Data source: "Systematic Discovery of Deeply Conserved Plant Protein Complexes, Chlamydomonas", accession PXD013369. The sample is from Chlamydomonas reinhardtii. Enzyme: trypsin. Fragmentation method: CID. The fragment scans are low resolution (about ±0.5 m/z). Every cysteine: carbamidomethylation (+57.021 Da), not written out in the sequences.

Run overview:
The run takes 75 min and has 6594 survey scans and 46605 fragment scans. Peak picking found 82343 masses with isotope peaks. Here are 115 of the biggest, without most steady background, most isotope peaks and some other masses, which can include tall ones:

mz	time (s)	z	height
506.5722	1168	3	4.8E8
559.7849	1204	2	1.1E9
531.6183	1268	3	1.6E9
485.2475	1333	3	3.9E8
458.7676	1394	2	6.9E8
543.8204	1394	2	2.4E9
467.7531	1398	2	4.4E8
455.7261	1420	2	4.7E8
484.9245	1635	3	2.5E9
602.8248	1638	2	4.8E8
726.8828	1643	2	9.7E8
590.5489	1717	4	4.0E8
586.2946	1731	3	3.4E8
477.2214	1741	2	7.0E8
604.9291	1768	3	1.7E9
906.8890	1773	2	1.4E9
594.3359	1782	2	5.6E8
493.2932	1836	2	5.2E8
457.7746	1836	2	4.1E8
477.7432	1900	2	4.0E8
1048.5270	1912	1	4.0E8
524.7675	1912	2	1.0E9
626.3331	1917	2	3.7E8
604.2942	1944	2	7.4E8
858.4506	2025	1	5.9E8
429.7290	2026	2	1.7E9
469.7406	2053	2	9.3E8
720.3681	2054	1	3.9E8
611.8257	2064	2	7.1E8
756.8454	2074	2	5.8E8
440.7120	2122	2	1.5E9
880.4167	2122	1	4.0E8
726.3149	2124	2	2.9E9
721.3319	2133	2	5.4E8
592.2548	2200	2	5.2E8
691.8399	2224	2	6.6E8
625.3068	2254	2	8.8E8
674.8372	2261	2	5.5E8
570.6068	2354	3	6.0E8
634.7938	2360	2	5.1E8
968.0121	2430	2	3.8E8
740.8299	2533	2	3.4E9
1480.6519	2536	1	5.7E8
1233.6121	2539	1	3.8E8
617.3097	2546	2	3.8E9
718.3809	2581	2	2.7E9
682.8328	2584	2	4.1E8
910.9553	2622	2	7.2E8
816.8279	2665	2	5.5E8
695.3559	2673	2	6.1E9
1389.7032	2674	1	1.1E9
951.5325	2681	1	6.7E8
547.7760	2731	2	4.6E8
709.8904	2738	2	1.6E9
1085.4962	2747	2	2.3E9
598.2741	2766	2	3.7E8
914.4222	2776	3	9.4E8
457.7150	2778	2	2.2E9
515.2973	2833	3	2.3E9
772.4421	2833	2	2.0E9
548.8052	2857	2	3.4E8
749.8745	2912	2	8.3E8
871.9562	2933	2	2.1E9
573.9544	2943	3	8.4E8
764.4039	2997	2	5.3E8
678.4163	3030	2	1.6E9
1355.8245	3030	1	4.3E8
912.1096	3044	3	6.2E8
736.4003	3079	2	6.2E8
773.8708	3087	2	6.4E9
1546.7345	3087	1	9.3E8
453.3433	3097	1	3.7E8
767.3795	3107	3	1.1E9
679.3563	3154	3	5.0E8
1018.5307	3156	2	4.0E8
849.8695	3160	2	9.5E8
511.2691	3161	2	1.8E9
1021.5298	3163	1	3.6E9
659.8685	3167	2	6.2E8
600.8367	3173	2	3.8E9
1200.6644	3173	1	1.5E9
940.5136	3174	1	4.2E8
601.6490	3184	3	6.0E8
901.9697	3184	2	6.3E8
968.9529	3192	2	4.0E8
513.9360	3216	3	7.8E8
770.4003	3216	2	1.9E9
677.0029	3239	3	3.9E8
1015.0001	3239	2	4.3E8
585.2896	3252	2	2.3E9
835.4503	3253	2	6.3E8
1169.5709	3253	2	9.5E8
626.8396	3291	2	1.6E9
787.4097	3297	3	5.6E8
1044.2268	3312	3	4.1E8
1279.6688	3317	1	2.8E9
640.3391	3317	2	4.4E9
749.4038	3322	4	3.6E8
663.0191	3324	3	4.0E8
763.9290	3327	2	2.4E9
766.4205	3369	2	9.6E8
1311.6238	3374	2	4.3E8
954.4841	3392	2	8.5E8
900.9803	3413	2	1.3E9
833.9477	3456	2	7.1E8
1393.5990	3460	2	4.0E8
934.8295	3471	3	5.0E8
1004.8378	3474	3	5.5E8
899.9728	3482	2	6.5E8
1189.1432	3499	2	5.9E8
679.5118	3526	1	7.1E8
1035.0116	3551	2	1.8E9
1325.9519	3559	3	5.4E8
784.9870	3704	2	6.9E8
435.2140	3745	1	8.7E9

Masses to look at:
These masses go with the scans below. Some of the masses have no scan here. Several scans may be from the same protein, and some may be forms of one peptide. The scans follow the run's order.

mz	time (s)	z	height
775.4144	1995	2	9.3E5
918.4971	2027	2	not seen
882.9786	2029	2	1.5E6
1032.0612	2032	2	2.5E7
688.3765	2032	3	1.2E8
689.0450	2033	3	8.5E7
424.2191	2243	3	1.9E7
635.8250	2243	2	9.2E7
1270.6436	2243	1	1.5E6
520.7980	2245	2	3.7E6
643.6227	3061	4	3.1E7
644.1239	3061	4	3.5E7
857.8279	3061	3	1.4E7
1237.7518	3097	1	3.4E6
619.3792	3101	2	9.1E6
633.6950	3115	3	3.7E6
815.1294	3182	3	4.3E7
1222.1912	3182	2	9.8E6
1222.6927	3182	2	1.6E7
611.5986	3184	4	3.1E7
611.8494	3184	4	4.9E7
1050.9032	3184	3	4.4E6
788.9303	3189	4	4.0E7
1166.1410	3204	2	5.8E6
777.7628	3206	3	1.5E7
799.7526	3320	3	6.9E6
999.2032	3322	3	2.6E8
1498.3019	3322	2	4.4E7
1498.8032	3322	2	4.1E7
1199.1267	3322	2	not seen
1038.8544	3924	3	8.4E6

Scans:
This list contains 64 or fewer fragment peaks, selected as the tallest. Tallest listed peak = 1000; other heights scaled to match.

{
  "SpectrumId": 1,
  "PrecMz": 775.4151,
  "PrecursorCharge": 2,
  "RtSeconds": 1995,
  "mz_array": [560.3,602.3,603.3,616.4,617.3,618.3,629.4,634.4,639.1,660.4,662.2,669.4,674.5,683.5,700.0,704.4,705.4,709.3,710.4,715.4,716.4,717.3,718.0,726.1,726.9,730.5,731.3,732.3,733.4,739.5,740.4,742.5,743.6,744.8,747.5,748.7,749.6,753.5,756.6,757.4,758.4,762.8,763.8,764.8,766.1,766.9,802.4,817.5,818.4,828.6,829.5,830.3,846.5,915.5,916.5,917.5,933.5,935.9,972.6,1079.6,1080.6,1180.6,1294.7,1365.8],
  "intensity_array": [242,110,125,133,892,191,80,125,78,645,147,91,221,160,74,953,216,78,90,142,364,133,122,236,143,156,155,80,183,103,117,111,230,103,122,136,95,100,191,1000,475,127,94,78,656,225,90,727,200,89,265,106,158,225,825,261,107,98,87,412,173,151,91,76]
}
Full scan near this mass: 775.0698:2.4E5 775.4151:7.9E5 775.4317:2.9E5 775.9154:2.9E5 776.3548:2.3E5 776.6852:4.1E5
Plausible peptides:
- IAANTYVISGPSTQK 99%
Interpreted peaks:
y5	560.3
b6-H2O	616.4
y6	617.3
y6 13C	618.3
b6	634.4
y12-H2O^2+	639.1
y13^2+	683.5
y7	704.4
y7 13C	705.4
b7-H2O	715.4
b7-NH3	716.4
b7-NH3 13C	717.3
b7	733.4
precursor-H2O^2+	766.1
y8	817.5
y8 13C	818.4
b8-NH3	829.5
b8-NH3 13C	830.3
b8	846.5
b9-H2O	915.5
y9	916.5
y9 13C	917.5
b9	933.5
b10-H2O	972.6
y10	1079.6
y10 13C	1080.6
y11	1180.6
y12	1294.7
y13	1365.8

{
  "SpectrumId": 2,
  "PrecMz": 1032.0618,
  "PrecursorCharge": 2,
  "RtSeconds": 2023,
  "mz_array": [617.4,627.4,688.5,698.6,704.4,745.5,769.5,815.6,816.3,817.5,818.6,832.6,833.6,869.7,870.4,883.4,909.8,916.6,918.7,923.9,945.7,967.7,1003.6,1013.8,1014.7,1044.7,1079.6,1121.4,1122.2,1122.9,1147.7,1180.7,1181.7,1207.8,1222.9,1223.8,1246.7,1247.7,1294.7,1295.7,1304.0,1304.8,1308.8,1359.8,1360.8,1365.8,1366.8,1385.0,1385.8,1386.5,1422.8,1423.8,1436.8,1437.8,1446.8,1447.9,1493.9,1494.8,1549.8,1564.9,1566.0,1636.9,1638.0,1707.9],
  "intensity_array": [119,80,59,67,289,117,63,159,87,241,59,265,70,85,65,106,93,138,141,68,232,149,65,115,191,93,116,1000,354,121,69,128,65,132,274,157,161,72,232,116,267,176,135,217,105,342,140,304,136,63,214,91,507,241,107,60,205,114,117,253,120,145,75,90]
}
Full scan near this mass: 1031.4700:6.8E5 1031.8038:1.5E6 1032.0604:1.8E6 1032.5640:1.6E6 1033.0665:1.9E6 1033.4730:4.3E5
Plausible peptides:
- VQASIAANTYVISGPSTQKK 99%
Interpreted peaks:
y6	688.5
y7	745.5
y8	832.6
y8 13C	833.6
y18^2+	918.7
y9	945.7
y10	1044.7
y11	1207.8
y12	1308.8
y13	1422.8
y13 13C	1423.8
y14	1493.9
y14 13C	1494.8
y15	1564.9
y15 13C	1566.0

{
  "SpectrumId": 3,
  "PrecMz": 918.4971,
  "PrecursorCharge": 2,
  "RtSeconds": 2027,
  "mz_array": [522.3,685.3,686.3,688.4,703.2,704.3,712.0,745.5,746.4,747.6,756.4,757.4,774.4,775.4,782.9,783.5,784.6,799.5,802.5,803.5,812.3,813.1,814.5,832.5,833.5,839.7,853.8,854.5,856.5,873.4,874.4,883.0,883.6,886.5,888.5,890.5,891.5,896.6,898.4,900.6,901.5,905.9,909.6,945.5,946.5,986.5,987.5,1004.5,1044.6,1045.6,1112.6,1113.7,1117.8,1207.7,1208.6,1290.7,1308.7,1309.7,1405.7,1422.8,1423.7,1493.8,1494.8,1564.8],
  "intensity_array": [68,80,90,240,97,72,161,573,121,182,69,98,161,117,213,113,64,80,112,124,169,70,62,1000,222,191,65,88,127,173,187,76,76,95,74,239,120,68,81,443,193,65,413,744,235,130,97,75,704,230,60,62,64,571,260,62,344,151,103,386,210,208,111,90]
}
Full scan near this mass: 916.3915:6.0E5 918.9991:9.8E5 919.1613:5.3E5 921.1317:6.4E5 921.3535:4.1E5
Relative to scan 2, this peptide measures about 227.13 Da lighter. Shared peaks include that scan's y8, y9, y10, y11, y12, y13, y14 and y15.
Plausible peptides:
- ASIAANTYVISGPSTQKK 99%
Interpreted peaks:
y6	688.4
y13^2+	712.0
y7	745.5
y7 13C	746.4
y14^2+	747.6
b8-H2O	774.4
y15^2+	782.9
y8-H2O	814.5
y8	832.5
y8 13C	833.5
y16^2+	839.7
b9-H2O	873.4
b9-NH3	874.4
y17^2+	883.0
precursor-H2O^2+	909.6
y9	945.5
y9 13C	946.5
b10-H2O	986.5
b10	1004.5
y10	1044.6
y10 13C	1045.6
y11	1207.7
y11 13C	1208.6
y12-H2O	1290.7
y12	1308.7
y12 13C	1309.7
y13-NH3 or a15	1405.7
y13	1422.8
y13 13C	1423.7
y14	1493.8
y14 13C	1494.8
y15	1564.8

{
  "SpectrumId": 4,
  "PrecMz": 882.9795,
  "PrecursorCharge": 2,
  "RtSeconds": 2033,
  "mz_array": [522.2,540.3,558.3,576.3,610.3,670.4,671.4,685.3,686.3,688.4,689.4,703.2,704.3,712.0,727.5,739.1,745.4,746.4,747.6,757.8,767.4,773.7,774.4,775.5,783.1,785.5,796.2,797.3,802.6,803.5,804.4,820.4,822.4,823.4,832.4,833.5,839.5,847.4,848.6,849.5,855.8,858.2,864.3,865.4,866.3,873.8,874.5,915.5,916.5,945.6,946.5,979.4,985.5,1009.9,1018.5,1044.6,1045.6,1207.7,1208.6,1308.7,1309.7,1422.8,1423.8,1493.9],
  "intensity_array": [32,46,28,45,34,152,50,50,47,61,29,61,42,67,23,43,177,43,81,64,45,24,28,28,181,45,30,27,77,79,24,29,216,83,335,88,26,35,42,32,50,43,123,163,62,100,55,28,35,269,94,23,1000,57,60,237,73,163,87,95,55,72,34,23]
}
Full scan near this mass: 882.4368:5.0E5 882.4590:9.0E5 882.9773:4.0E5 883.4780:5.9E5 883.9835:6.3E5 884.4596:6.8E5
Against scan 3, this peptide measures about 71.04 Da lighter. Shared peaks include that scan's y11, y12, y13, y13^2+, y14, y14^2+, y15^2+ and y16^2+.
Plausible peptides:
- SIAANTYVISGPSTQKK 99%
Interpreted peaks:
b6-H2O	540.3
b6	558.3
y6-H2O	670.4
y6	688.4
y6 13C	689.4
y13^2+	712.0
y7-H2O	727.5
y7	745.4
y7 13C	746.4
y14^2+	747.6
y15^2+	783.1
b8-NH3	803.5
b8-NH3 13C	804.4
b8	820.4
y8	832.4
y8 13C	833.5
y16^2+	839.5
precursor-H2O^2+	873.8
b9-H2O	915.5
b9-NH3	916.5
y9	945.6
y9 13C	946.5
y10	1044.6
y10 13C	1045.6
y11	1207.7
y11 13C	1208.6
y12	1308.7
y12 13C	1309.7
y13	1422.8
y13 13C	1423.8
y14	1493.9

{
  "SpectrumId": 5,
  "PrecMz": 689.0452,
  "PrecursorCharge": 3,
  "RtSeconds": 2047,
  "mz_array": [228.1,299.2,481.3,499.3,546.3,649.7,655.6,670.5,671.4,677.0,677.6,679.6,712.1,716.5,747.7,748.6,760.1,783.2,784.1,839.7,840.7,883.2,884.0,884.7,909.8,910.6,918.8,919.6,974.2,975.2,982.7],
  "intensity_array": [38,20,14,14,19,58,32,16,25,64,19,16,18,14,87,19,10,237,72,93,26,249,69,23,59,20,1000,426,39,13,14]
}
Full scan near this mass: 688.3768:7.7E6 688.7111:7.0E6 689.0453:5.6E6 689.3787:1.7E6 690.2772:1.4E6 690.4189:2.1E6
Plausible peptides:
- VQASIAANTYVISGPSTQKK with an M+2 precursor 90%
Interpreted peaks:
b2	228.1
y6-NH3	671.4
y14^2+	747.7
y15^2+	783.2
y16^2+	839.7
y17^2+	883.2
y18^2+	918.8

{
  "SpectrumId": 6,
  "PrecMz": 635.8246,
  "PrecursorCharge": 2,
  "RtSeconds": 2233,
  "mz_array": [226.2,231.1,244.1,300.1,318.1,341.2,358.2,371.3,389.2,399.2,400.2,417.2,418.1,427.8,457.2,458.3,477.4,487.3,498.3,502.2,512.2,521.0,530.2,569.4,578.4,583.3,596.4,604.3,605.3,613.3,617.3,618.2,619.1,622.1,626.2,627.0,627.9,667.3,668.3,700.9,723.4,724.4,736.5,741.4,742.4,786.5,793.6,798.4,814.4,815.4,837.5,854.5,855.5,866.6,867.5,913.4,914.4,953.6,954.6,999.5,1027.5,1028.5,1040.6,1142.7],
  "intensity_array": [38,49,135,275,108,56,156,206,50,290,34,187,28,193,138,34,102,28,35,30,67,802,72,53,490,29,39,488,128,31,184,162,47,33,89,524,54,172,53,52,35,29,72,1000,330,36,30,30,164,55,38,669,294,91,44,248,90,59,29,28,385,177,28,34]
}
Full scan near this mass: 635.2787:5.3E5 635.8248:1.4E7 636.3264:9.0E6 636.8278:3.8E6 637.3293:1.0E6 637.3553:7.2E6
Plausible peptides:
- DDSVIHFVNPK 99%
Interpreted peaks:
b2	231.1
y2	244.1
b3-H2O	300.1
b3	318.1
y3-NH3	341.2
y3	358.2
y6^2+	371.3
a4	389.2
b4-H2O	399.2
b4-H2O 13C	400.2
b4	417.2
b4 13C	418.1
y7^2+	427.8
y4	457.2
y4 13C	458.3
y8^2+	477.4
b5-H2O	512.2
y9^2+	521.0
b5	530.2
y10^2+	578.4
y5	604.3
y5 13C	605.3
precursor-H2O^2+	627.0
b6	667.3
b6 13C	668.3
y6-H2O	723.4
y6	741.4
y6 13C	742.4
a7	786.5
b7	814.4
b7 13C	815.4
y7-NH3	837.5
y7	854.5
y7 13C	855.5
b8	913.4
b8 13C	914.4
y8	953.6
y8 13C	954.6
a9	999.5
b9	1027.5
b9 13C	1028.5
y9	1040.6

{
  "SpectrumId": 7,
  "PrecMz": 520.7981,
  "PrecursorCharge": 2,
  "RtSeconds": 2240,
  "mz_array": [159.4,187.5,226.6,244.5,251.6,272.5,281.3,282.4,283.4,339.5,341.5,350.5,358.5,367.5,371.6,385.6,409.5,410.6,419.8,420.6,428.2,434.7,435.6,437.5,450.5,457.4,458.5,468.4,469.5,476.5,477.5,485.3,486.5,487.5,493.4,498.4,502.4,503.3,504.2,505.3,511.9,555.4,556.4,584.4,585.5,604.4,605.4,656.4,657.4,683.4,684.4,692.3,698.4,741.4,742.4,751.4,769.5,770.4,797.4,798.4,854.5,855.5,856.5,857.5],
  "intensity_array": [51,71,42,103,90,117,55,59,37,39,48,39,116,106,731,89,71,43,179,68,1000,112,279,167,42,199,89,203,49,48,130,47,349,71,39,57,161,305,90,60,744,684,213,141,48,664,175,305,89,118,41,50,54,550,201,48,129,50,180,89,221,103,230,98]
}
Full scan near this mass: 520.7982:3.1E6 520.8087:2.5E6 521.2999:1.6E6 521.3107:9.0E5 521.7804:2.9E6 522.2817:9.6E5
Compared with scan 6, this peptide measures about 230.05 Da lighter. Shared peaks include scan 6's y4, y5, y6, y6^2+, y7, y7^2+ and y8^2+. Shifted by that mass: scan 6's b7 to 584.4 (b5 here), b8 to 683.4 (b6 here), b9 to 797.4 (b7 here).
Plausible peptides:
- SVIHFVNPK 99%
Interpreted peaks:
b3-H2O	282.4
y6^2+	371.6
y7^2+	428.2
y4	457.4
y8^2+	477.5
precursor-H2O^2+	511.9
b5	584.4
b5 13C	585.5
y5	604.4
y5 13C	605.4
b6	683.4
b6 13C	684.4
y6	741.4
y6 13C	742.4
a7	769.5
b7	797.4
b7 13C	798.4
y7	854.5
y7 13C	855.5

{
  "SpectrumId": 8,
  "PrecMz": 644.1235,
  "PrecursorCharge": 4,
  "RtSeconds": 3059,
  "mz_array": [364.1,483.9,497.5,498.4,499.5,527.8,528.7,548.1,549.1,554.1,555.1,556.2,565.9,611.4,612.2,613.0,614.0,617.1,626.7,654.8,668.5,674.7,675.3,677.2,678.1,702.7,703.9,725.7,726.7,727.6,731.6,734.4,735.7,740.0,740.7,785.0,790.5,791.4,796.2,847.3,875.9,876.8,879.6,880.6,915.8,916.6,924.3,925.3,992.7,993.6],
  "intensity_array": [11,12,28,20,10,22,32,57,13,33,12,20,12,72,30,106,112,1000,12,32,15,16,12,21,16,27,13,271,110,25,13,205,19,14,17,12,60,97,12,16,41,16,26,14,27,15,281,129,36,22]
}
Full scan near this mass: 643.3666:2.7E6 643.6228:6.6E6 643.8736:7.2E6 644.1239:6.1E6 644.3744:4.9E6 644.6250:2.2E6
Plausible peptides:
- KIQELLPGILNQMGPDSLVHLKK with an M+2 precursor 80%
- KIQELLPGILN[Deamidated]QMGPDSLVHLKK with an M+1 precursor 5%
A deamidated peptide is hard to tell from a heavier isotope of the unmodified one.
Interpreted peaks for the leading candidate:
y11^2+	613.0
y12^2+	677.2
b6 or y13-NH3^2+	725.7
y14^2+	790.5
y16^2+	875.9
b8	879.6
b8 13C	880.6
y17^2+	924.3
b9	992.7
b9 13C	993.6

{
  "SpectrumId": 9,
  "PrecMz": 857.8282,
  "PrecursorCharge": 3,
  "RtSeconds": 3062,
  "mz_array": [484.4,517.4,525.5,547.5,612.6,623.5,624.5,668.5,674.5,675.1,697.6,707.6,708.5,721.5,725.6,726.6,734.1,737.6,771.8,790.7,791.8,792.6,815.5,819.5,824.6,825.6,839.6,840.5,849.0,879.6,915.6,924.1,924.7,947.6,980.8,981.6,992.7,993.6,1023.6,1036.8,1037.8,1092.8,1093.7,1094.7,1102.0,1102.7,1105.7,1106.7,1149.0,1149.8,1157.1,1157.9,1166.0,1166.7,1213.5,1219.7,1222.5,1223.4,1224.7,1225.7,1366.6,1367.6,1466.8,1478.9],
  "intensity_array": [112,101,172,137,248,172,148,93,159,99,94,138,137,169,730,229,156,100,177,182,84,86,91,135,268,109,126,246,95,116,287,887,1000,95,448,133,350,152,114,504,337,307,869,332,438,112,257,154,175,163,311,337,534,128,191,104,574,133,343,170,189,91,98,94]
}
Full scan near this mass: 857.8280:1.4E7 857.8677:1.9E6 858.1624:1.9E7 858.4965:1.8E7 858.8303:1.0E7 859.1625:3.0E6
Plausible peptides:
- KIQELLPGILNQMGPDSLVHLKK 99%
Interpreted peaks:
y4	525.5
y10^2+	547.5
y5	624.5
b12^2+	674.5
b6-H2O	707.6
b6	725.6
b6 13C	726.6
y13^2+	734.1
y6	737.6
y14^2+	790.7
y22^3+	815.5
y7	824.6
y7 13C	825.6
b8	879.6
y17^2+	924.1
y18^2+	980.8
b9	992.7
b9 13C	993.6
y9 or y19^2+	1036.8
b20^2+	1092.8
y10	1093.7
y10 13C	1094.7
y20^2+	1102.0
b10	1105.7
b10 13C	1106.7
y21^2+	1166.0
b22^2+ or y22-H2O^2+	1213.5
b11	1219.7
y22^2+	1222.5
y11	1224.7
y11 13C	1225.7
y13	1466.8
b13	1478.9

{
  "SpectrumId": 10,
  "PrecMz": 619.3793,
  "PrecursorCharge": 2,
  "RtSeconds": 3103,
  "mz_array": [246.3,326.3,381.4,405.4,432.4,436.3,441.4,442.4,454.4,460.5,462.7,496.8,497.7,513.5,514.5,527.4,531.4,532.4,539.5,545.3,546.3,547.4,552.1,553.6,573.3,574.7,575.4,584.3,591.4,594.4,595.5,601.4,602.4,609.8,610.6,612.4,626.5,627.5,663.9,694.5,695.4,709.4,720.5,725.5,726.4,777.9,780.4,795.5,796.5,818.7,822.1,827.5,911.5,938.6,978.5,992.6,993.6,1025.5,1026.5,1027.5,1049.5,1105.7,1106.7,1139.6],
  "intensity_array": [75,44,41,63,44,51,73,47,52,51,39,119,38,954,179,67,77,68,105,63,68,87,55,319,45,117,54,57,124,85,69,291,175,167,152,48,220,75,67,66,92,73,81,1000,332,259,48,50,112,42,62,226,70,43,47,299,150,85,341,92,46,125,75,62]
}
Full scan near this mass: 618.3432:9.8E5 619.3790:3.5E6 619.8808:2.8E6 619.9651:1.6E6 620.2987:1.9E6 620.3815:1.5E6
Against scan 9, the neutral mass is about 1333.72 Da lighter. Recurring here: that scan's b6, b9 and b10.
Plausible peptides:
- KIQELLPGILN 99%
Interpreted peaks:
y2	246.3
b9^2+	496.8
y5	513.5
y5 13C	514.5
b10^2+	553.6
b5-H2O	594.4
b5	612.4
y6	626.5
y6 13C	627.5
b6	725.5
b6 13C	726.4
b9	992.6
b9 13C	993.6
b10	1105.7
b10 13C	1106.7

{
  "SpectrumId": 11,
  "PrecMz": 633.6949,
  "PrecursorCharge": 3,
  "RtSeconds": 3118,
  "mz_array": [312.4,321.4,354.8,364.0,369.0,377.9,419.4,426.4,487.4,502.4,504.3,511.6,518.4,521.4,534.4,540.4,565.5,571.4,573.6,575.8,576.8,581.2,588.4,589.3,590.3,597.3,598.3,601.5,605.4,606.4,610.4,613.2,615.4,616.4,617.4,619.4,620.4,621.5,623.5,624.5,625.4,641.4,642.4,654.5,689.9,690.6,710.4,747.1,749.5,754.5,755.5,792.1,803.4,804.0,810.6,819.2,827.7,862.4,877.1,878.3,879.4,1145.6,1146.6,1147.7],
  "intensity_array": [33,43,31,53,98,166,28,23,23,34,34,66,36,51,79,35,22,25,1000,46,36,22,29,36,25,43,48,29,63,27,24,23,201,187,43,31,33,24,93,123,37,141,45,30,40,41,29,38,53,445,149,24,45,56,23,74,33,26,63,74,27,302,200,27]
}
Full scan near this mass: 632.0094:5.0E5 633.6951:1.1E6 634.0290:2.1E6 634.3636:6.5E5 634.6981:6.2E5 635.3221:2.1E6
Plausible peptides:
- RLGVNTIPGIEEVNIFK 99%
Interpreted peaks:
b7-H2O^2+	369.0
b7^2+	377.9
y4-NH3	504.3
y4	521.4
b5	540.4
y10^2+	573.6
b11^2+	575.8
y5	620.4
b6-H2O	623.5
b6-NH3	624.5
b6-NH3 13C	625.4
b6	641.4
b6 13C	642.4
b13^2+	689.9
y6	749.5
b7	754.5
b7 13C	755.5
b16^2+	877.1
y10	1145.6
y10 13C	1146.6

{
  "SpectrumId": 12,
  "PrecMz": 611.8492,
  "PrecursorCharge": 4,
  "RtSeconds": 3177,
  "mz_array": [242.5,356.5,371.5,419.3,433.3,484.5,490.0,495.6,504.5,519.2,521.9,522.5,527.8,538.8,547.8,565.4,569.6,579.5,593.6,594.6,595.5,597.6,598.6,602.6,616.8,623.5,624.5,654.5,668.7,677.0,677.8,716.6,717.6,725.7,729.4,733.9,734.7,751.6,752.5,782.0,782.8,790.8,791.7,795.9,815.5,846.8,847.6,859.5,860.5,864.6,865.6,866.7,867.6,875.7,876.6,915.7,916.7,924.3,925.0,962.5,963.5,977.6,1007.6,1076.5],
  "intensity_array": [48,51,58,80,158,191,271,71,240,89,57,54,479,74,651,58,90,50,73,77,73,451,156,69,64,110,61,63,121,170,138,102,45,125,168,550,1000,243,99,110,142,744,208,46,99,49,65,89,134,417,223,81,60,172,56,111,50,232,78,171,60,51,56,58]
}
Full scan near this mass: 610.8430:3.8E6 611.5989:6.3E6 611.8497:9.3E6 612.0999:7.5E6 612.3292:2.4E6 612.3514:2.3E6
Plausible peptides:
- IQELLPGILNQMGPDSLVHLKK with an M+1 precursor 98%
Interpreted peaks:
b2	242.5
b4	484.5
y9^2+	519.2
y10^2+	547.8
b5-H2O	579.5
b5	597.6
b5 13C	598.6
y12^2+	677.0
y13^2+	733.9
b7	751.6
b7 13C	752.5
y14^2+	790.8
b8	864.6
b8 13C	865.6
y16^2+	875.7
y17^2+	924.3
b9	977.6

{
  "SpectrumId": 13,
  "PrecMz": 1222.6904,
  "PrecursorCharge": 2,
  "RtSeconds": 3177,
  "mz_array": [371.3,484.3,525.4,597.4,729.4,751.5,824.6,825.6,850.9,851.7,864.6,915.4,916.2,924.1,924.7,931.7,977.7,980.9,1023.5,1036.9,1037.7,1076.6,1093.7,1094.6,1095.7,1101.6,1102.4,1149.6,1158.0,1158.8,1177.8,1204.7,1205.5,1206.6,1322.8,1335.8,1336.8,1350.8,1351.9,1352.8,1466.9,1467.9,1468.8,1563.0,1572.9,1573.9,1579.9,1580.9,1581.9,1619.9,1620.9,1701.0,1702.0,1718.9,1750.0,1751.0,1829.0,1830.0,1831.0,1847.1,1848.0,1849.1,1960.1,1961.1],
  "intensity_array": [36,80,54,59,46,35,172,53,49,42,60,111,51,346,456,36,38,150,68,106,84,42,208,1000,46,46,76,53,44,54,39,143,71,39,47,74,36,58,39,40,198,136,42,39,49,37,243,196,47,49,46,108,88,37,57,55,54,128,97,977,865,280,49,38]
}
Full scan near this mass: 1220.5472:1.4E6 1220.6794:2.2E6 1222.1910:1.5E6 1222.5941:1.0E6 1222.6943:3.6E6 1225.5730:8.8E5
Plausible peptides:
- IQELLPGILNQMGPDSLVHLKK with an M+1 precursor 98%
Interpreted peaks:
b4	484.3
y4	525.4
b5	597.4
b7	751.5
y7	824.6
y7 13C	825.6
b8	864.6
y17^2+	924.1
b9	977.7
y18^2+	980.9
y10	1093.7
a12	1322.8
y12-NH3	1335.8
y12-NH3 13C	1336.8
b12	1350.8
b12 13C	1351.9
y12	1352.8
y13	1466.9
y13 13C	1467.9
y14-NH3	1563.0
y14	1579.9
y14 13C	1580.9
b15	1619.9
b15 13C	1620.9
y16	1750.0
y16 13C	1751.0
y17-H2O	1829.0
y17-NH3	1830.0
y17-NH3 13C	1831.0
y17	1847.1
y17 13C	1848.0
y18	1960.1
y18 13C	1961.1

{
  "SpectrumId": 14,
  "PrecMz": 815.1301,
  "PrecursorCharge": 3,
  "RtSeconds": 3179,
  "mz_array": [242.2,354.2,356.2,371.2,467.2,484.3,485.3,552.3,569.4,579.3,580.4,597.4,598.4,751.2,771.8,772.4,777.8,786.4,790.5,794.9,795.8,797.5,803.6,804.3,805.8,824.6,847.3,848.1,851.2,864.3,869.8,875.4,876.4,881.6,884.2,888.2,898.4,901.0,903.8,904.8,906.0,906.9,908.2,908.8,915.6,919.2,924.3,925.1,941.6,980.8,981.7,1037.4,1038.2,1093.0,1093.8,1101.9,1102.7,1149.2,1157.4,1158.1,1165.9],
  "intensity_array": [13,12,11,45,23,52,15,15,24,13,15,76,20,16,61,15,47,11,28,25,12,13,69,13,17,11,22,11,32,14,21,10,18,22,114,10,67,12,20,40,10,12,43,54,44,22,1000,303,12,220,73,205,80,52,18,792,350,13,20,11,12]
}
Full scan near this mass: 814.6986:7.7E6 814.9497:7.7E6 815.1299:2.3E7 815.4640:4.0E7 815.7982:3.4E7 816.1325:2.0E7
Relative to scan 9, this peptide measures about 128.09 Da lighter. The peaks in common include scan 9's y14^2+, y17^2+, y18^2+ and y20^2+. Moved by the same mass: that scan's b6 to 597.4 (b5 here).
Plausible peptides:
- IQELLPGILNQMGPDSLVHLKK 99%
Interpreted peaks:
b3	371.2
b4-NH3	467.2
b4	484.3
b4 13C	485.3
a5	569.4
b5	597.4
b5 13C	598.4
y14^2+	790.5
y15^2+	847.3
y17^2+	924.3
y18^2+	980.8
y19^2+	1037.4
y20^2+	1101.9

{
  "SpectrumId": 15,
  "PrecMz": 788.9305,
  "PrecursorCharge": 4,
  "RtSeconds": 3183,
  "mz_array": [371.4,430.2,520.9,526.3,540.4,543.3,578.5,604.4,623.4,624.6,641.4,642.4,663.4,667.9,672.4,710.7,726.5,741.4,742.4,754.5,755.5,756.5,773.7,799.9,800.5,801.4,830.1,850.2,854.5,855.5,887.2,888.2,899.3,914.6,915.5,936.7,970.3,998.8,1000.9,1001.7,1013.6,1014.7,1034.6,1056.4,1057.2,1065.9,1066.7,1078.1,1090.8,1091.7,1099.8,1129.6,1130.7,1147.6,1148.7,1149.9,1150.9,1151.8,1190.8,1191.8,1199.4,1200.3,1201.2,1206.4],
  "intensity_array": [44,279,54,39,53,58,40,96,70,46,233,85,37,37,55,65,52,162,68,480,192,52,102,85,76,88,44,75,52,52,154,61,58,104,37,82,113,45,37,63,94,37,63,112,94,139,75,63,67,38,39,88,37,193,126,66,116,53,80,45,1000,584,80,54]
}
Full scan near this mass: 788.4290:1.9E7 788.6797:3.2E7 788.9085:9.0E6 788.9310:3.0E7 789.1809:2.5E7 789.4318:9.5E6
Plausible peptides:
- RLGVNTIPGIEEVNIFKDDSVIHFVNPK with an M+2 precursor 90%
- RLGVNTIPGIEEVN[Deamidated]IFKDDSVIHFVNPK with an M+1 precursor 5%
A deamidated peptide is hard to tell from a heavier isotope of the unmodified one.
Interpreted peaks for the leading candidate:
b5	540.4
y5	604.4
b6-H2O	623.4
b6	641.4
b6 13C	642.4
a7	726.5
y6	741.4
y6 13C	742.4
b7	754.5
b7 13C	755.5
y13^2+	773.7
y21^3+	799.9
y14^2+	830.1
y7	854.5
y15^2+	887.2
y16^2+	936.7
b19^2+ or y18-H2O^2+	1056.4
y18^2+	1065.9
b20^2+	1099.8
y20^2+	1150.9
y21^2+	1199.4

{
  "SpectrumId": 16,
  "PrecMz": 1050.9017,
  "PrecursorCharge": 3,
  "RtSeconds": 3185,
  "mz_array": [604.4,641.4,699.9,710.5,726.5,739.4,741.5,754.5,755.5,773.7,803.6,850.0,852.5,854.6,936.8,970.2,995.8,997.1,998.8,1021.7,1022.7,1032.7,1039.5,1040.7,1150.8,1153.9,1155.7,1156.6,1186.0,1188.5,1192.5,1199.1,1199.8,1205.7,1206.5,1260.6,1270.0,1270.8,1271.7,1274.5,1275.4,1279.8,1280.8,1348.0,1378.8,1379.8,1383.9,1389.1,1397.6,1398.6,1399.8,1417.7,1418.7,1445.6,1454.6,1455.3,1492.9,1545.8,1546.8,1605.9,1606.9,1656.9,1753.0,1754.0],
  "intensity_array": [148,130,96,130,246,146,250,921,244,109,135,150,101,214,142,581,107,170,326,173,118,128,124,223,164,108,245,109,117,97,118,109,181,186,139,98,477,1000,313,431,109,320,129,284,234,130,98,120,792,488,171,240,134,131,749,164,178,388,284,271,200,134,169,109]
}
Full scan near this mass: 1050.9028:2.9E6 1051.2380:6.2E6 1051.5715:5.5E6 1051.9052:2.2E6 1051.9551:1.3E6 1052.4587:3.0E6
Compared with scan 11, this peptide measures about 1251.62 Da heavier. Recurring here: that scan's b6 and b7. Moved by the same mass, divided by the ion's charge: that scan's y10^2+ to 1199.1 (y21^2+ here).
Plausible peptides:
- RLGVNTIPGIEEVNIFKDDSVIHFVNPK 99%
Interpreted peaks:
y5	604.4
b6	641.4
y12^2+	699.9
a7	726.5
y6	741.5
b7	754.5
b7 13C	755.5
b15^2+	803.6
y7	854.6
y16^2+	936.8
b26^3+	970.2
b18^2+	998.8
b10	1021.7
b10 13C	1022.7
y9	1040.7
y20^2+ or b11	1150.8
y10	1155.7
y10 13C	1156.6
y21^2+	1199.1
b22^2+	1205.7
y11	1270.8
y11 13C	1271.7
b23^2+	1274.5
b12	1279.8
b12 13C	1280.8
b24^2+	1348.0
b13	1378.8
b13 13C	1379.8
b25^2+	1397.6
b26^2+	1454.6
b14	1492.9
y13	1545.8
y13 13C	1546.8
b15	1605.9
b15 13C	1606.9
b16	1753.0
b16 13C	1754.0

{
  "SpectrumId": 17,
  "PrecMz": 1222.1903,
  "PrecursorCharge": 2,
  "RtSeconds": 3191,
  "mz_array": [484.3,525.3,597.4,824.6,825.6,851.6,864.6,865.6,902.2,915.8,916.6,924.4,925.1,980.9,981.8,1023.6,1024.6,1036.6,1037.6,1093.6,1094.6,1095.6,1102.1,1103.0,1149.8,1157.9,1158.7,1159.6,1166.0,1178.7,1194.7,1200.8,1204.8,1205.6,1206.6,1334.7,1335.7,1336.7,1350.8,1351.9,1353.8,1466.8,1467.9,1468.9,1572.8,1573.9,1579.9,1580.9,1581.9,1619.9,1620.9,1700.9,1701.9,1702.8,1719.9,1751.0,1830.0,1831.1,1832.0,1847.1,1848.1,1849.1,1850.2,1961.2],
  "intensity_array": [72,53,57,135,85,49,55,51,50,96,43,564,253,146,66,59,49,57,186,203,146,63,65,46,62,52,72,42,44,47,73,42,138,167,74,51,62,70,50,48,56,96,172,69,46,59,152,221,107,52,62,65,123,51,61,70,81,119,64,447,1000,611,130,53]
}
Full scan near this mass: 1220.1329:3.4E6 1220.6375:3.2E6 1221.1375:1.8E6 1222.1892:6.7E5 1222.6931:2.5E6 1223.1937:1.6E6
Same neutral mass as scan 14, in a different charge state and at about the same time. Recurring here: scan 14's b4, b5, y17^2+ and y18^2+.
Plausible peptides:
- IQELLPGILNQMGPDSLVHLKK 90%
Interpreted peaks:
b4	484.3
y4	525.3
b5	597.4
y7	824.6
y7 13C	825.6
b8	864.6
y17^2+	924.4
y18^2+	980.9
y9	1036.6
y10	1093.6
y10 13C	1094.6
y12-H2O	1334.7
y12-NH3	1335.7
b12	1350.8
b12 13C	1351.9
y13	1466.8
y14	1579.9
b15	1619.9
b15 13C	1620.9
y17-NH3	1830.0
y17	1847.1

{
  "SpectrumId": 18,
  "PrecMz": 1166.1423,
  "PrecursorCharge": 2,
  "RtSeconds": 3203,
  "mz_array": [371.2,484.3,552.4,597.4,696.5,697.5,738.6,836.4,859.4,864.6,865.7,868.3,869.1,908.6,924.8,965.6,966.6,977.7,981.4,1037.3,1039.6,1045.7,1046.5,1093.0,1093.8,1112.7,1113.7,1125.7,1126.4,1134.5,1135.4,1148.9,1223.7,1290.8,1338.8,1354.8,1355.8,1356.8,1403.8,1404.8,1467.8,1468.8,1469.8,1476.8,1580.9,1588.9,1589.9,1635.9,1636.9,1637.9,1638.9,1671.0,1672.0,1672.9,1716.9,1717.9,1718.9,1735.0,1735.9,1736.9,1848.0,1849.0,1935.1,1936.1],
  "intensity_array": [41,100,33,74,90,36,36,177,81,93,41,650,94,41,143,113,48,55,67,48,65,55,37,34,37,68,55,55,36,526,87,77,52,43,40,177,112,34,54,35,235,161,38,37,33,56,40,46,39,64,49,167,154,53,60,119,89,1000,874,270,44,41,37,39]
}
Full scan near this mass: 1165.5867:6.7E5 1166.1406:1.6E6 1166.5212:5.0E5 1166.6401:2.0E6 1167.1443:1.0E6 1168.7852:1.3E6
Compared with scan 17, this peptide measures about 112.10 Da lighter. Recurring here: that scan's b4, b5 and b8. Shifted by that mass, divided by the ion's charge: that scan's y13 to 1354.8 (y12 here), y14 to 1467.8 (y13 here), y17 to 1735.0 (y16 here), y17^2+ to 868.3 (y16^2+ here), y18^2+ to 924.8 (y17^2+ here).
Plausible peptides:
- IQELLPGILNQM[Oxidation]GPDSLVHLK 99%
Interpreted peaks:
b3	371.2
b4	484.3
b5	597.4
y6	696.5
y6 13C	697.5
b8	864.6
b8 13C	865.7
y16^2+	868.3
y8	908.6
y17^2+	924.8
y9	965.6
y9 13C	966.6
b9	977.7
y19^2+	1045.7
y10	1112.7
y10 13C	1113.7
y11-NH3	1223.7
a12	1338.8
y12	1354.8
y12 13C	1355.8
y13	1467.8
y13 13C	1468.8
y14	1580.9
b15	1635.9
b15 13C	1636.9
y15	1637.9
y15 13C	1638.9
y16-H2O	1716.9
y16-NH3	1717.9
y16-NH3 13C	1718.9
y16	1735.0
y16 13C	1735.9
y17	1848.0
y17 13C	1849.0
b18	1935.1
b18 13C	1936.1

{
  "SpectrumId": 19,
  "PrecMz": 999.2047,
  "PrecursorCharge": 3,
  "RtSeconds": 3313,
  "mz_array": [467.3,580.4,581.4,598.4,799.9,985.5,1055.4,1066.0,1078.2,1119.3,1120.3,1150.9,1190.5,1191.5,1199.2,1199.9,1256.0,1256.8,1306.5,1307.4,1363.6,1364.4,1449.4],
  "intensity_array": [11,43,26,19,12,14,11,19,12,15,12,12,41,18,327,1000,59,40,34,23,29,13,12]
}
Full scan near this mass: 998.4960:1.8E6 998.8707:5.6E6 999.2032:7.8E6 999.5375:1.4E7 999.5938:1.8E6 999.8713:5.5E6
Plausible peptides:
- LGVNTIPGIEEVNIFKDDSVIHFVNPK with an M+1 precursor 80%
Interpreted peaks:
b6-H2O	580.4
y21^2+	1199.2
y22^2+	1256.0
y23^2+	1306.5
y24^2+	1363.6

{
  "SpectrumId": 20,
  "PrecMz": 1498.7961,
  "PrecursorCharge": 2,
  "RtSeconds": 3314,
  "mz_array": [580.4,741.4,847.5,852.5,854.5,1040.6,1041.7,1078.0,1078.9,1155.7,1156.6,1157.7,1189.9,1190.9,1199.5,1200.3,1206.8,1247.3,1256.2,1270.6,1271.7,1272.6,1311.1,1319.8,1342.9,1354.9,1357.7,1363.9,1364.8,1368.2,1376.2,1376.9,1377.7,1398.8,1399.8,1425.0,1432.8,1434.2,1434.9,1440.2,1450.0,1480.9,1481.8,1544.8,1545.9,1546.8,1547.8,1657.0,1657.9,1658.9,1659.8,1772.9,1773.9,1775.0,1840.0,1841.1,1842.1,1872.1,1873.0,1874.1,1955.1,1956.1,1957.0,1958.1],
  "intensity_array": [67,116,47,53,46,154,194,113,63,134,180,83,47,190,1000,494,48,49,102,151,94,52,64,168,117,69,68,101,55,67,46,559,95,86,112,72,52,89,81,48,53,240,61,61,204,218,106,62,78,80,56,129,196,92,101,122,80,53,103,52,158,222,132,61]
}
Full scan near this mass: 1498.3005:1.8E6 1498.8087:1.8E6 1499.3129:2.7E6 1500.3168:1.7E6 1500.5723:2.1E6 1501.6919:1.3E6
Plausible peptides:
- LGVNTIPGIEEVN[Deamidated]IFKDDSVIHFVNPK with an M+1 precursor 70%
- LGVNTIPGIEEVNIFKDDSVIHFVN[Deamidated]PK with an M+1 precursor 15%
Interpreted peaks for the leading candidate:
b6-H2O	580.4
y6	741.4
b9-H2O	847.5
y7	854.5
y9	1040.6
y10	1155.7
y21-H2O^2+	1190.9
y21^2+	1199.5
y22-H2O^2+	1247.3
y22^2+	1256.2
y11	1270.6
y11 13C	1271.7
b13-H2O or b24^2+	1319.8
y24-H2O^2+	1354.9
y24^2+	1363.9
b25^2+	1376.9
y12	1398.8
b14-H2O	1432.8
y13	1545.9
y13 13C	1546.8
y14	1658.9
y14 13C	1659.8
y15	1773.9
y15 13C	1775.0
y16	1873.0
y16 13C	1874.1
b18	1956.1
b18 13C	1957.0

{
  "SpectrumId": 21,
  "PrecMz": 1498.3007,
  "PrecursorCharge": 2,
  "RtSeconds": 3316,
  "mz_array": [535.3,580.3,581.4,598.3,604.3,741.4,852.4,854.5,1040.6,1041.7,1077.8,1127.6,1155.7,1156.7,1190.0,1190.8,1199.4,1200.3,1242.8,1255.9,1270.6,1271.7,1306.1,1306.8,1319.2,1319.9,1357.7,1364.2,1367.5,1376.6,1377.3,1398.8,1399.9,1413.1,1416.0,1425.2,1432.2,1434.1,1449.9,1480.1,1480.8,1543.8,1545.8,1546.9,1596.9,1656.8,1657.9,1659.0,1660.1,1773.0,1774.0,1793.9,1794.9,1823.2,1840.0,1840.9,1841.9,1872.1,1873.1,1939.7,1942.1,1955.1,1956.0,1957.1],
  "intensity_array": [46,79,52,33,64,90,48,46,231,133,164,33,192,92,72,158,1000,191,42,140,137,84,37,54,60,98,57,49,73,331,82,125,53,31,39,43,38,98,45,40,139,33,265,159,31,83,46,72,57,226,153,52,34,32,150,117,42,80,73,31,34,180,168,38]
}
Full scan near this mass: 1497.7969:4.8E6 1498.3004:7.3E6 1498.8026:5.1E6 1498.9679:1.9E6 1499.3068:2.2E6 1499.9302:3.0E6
Plausible peptides:
- LGVNTIPGIEEVNIFKDDSVIHFVNPK with an M+1 precursor 99%
Interpreted peaks:
b6-H2O	580.3
b6	598.3
y5	604.3
y6	741.4
y7	854.5
y9	1040.6
y9 13C	1041.7
b21^2+	1127.6
y10	1155.7
y10 13C	1156.7
y21^2+	1199.4
y22^2+	1255.9
y11	1270.6
y11 13C	1271.7
b24^2+	1319.2
b25^2+	1376.6
y12	1398.8
y12 13C	1399.9
y26-H2O^2+	1432.2
b14	1449.9
y13	1545.8
y13 13C	1546.9
b15	1596.9
y14	1659.0
y14 13C	1660.1
y15	1773.0
y15 13C	1774.0
b17	1840.0
b17 13C	1840.9
y16	1872.1
y16 13C	1873.1
b18	1955.1
b18 13C	1956.0

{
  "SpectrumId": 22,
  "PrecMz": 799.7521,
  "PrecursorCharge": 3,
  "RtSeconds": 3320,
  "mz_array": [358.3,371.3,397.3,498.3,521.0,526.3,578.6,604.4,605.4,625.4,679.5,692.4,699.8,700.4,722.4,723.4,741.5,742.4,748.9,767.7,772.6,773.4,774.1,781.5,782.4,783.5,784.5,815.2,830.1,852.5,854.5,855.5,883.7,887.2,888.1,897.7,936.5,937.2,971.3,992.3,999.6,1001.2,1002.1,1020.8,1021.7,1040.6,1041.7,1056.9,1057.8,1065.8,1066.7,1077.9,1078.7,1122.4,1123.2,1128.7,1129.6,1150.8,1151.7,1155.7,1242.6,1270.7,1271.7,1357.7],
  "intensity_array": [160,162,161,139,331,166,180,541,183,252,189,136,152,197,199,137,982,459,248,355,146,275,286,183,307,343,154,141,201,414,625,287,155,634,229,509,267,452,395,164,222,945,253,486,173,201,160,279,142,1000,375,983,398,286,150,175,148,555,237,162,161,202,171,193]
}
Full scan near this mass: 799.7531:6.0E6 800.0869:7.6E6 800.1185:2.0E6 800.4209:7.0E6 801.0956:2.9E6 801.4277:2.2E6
Compared with scan 16, the neutral mass is about 753.45 Da lighter. Recurring here: that scan's y5, y6, y7, y9, y10 and y11. Shifted by that mass, divided by the ion's charge: that scan's b12 to 526.3 (b5 here), b13 to 625.4 (b6 here), b15 to 852.5 (b8 here), b16 to 999.6 (b9 here), b23^2+ to 897.7 (b16^2+ here).
Plausible peptides:
- PGIEEVNIFKDDSVIHFVNPK 99%
Interpreted peaks:
y3	358.3
y6^2+	371.3
b4	397.3
a5	498.3
y9^2+	521.0
b5	526.3
y10^2+	578.6
y5	604.4
y5 13C	605.4
b6	625.4
b12^2+	679.5
b7-NH3	722.4
y6	741.5
y6 13C	742.4
y20^3+	767.7
b14^2+	772.6
y13^2+	773.4
y14^2+	830.1
b8	852.5
y7	854.5
y7 13C	855.5
y15^2+	887.2
b16^2+	897.7
y16^2+ or y8-NH3	936.5
b17^2+	971.3
b9	999.6
y17^2+	1001.2
b18^2+	1020.8
y9	1040.6
y9 13C	1041.7
y18^2+	1065.8
b19^2+	1077.9
y19^2+	1122.4
y20^2+	1150.8
y10	1155.7
b11	1242.6
y11	1270.7
y11 13C	1271.7
b12	1357.7

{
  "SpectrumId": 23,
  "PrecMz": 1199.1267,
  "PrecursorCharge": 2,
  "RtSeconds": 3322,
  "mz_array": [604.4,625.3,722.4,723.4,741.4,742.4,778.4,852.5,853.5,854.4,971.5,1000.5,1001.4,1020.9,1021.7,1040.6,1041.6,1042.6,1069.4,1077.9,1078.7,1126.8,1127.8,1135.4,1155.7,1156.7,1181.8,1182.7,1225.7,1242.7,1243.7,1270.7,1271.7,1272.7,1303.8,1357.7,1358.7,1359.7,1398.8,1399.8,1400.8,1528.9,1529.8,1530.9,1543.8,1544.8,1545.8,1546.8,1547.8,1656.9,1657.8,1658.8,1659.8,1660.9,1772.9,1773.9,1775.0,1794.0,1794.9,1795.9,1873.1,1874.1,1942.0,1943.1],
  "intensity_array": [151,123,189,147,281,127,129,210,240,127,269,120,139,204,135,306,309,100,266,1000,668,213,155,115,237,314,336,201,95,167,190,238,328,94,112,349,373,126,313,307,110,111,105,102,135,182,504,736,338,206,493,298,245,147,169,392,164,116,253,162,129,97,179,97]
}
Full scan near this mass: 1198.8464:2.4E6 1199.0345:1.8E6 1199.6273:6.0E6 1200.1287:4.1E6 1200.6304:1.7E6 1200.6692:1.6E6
The same neutral mass as scan 22, in a different charge state and at about the same time. Shared peaks include that scan's b11, b12, b19^2+, y5, y6, y9, y10 and y11.
Plausible peptides:
- PGIEEVNIFKDDSVIHFVNPK 99%
Interpreted peaks:
y5	604.4
b6	625.3
b7-NH3	722.4
y6	741.4
y6 13C	742.4
b8	852.5
y9	1040.6
b19^2+	1077.9
y10	1155.7
b11-NH3	1225.7
b11	1242.7
y11	1270.7
b12	1357.7
b12 13C	1358.7
y12	1398.8
y12 13C	1399.8
b14	1543.8
y13	1545.8
b15	1656.9
y15	1772.9
b16	1794.0

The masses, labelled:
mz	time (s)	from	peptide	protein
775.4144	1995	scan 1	IAANTYVISGPSTQK	Nascent polypeptide-associated complex subunit beta (A8JBX6)
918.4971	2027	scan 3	ASIAANTYVISGPSTQKK	Nascent polypeptide-associated complex subunit beta (A8JBX6)
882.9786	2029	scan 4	SIAANTYVISGPSTQKK	Nascent polypeptide-associated complex subunit beta (A8JBX6)
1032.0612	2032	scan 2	VQASIAANTYVISGPSTQKK	Nascent polypeptide-associated complex subunit beta (A8JBX6)
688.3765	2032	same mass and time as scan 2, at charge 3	VQASIAANTYVISGPSTQKK	Nascent polypeptide-associated complex subunit beta (A8JBX6)
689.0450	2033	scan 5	VQASIAANTYVISGPSTQKK with an M+2 precursor	Nascent polypeptide-associated complex subunit beta (A8JBX6)
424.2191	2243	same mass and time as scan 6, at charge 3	DDSVIHFVNPK	Nascent polypeptide-associated complex subunit beta (A8JBX6)
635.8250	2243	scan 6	DDSVIHFVNPK	Nascent polypeptide-associated complex subunit beta (A8JBX6)
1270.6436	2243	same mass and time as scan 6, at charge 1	DDSVIHFVNPK	Nascent polypeptide-associated complex subunit beta (A8JBX6)
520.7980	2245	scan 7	SVIHFVNPK	Nascent polypeptide-associated complex subunit beta (A8JBX6)
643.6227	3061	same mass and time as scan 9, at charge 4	KIQELLPGILNQMGPDSLVHLKK	Nascent polypeptide-associated complex subunit beta (A8JBX6)
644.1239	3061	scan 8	KIQELLPGILNQMGPDSLVHLKK with an M+2 precursor (uncertain)	Nascent polypeptide-associated complex subunit beta (A8JBX6)
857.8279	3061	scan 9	KIQELLPGILNQMGPDSLVHLKK	Nascent polypeptide-associated complex subunit beta (A8JBX6)
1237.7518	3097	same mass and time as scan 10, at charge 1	KIQELLPGILN	Nascent polypeptide-associated complex subunit beta (A8JBX6)
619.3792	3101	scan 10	KIQELLPGILN	Nascent polypeptide-associated complex subunit beta (A8JBX6)
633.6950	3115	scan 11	RLGVNTIPGIEEVNIFK	Nascent polypeptide-associated complex subunit beta (A8JBX6)
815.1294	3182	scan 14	IQELLPGILNQMGPDSLVHLKK	Nascent polypeptide-associated complex subunit beta (A8JBX6)
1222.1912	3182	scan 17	IQELLPGILNQMGPDSLVHLKK	Nascent polypeptide-associated complex subunit beta (A8JBX6)
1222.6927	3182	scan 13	IQELLPGILNQMGPDSLVHLKK with an M+1 precursor	Nascent polypeptide-associated complex subunit beta (A8JBX6)
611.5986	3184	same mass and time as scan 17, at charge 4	IQELLPGILNQMGPDSLVHLKK	Nascent polypeptide-associated complex subunit beta (A8JBX6)
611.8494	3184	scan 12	IQELLPGILNQMGPDSLVHLKK with an M+1 precursor	Nascent polypeptide-associated complex subunit beta (A8JBX6)
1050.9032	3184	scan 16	RLGVNTIPGIEEVNIFKDDSVIHFVNPK	Nascent polypeptide-associated complex subunit beta (A8JBX6)
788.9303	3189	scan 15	RLGVNTIPGIEEVNIFKDDSVIHFVNPK with an M+2 precursor	Nascent polypeptide-associated complex subunit beta (A8JBX6)
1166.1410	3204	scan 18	IQELLPGILNQM[Oxidation]GPDSLVHLK	Nascent polypeptide-associated complex subunit beta (A8JBX6)
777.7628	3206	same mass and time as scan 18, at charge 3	IQELLPGILNQM[Oxidation]GPDSLVHLK	Nascent polypeptide-associated complex subunit beta (A8JBX6)
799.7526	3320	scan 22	PGIEEVNIFKDDSVIHFVNPK	Nascent polypeptide-associated complex subunit beta (A8JBX6)
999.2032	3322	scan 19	LGVNTIPGIEEVNIFKDDSVIHFVNPK with an M+1 precursor (uncertain)	Nascent polypeptide-associated complex subunit beta (A8JBX6), if the peptide is right
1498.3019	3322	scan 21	LGVNTIPGIEEVNIFKDDSVIHFVNPK with an M+1 precursor	Nascent polypeptide-associated complex subunit beta (A8JBX6)
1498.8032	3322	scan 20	LGVNTIPGIEEVN[Deamidated]IFKDDSVIHFVNPK with an M+1 precursor (uncertain)	Nascent polypeptide-associated complex subunit beta (A8JBX6)
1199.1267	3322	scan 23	PGIEEVNIFKDDSVIHFVNPK	Nascent polypeptide-associated complex subunit beta (A8JBX6)
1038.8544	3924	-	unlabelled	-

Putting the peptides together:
- Scans 1, 2, 3, 4, 5, 6, 7, 8, 9, 10, 11, 12, 13, 14, 15, 16, 17, 18, 20, 21, 22 and 23: 14 peptides of Nascent polypeptide-associated complex subunit beta (CHLRE_03g213537v5, A8JBX6). These scans cover residues 45-114 of its 163 residues. Scan 19 may belong here too.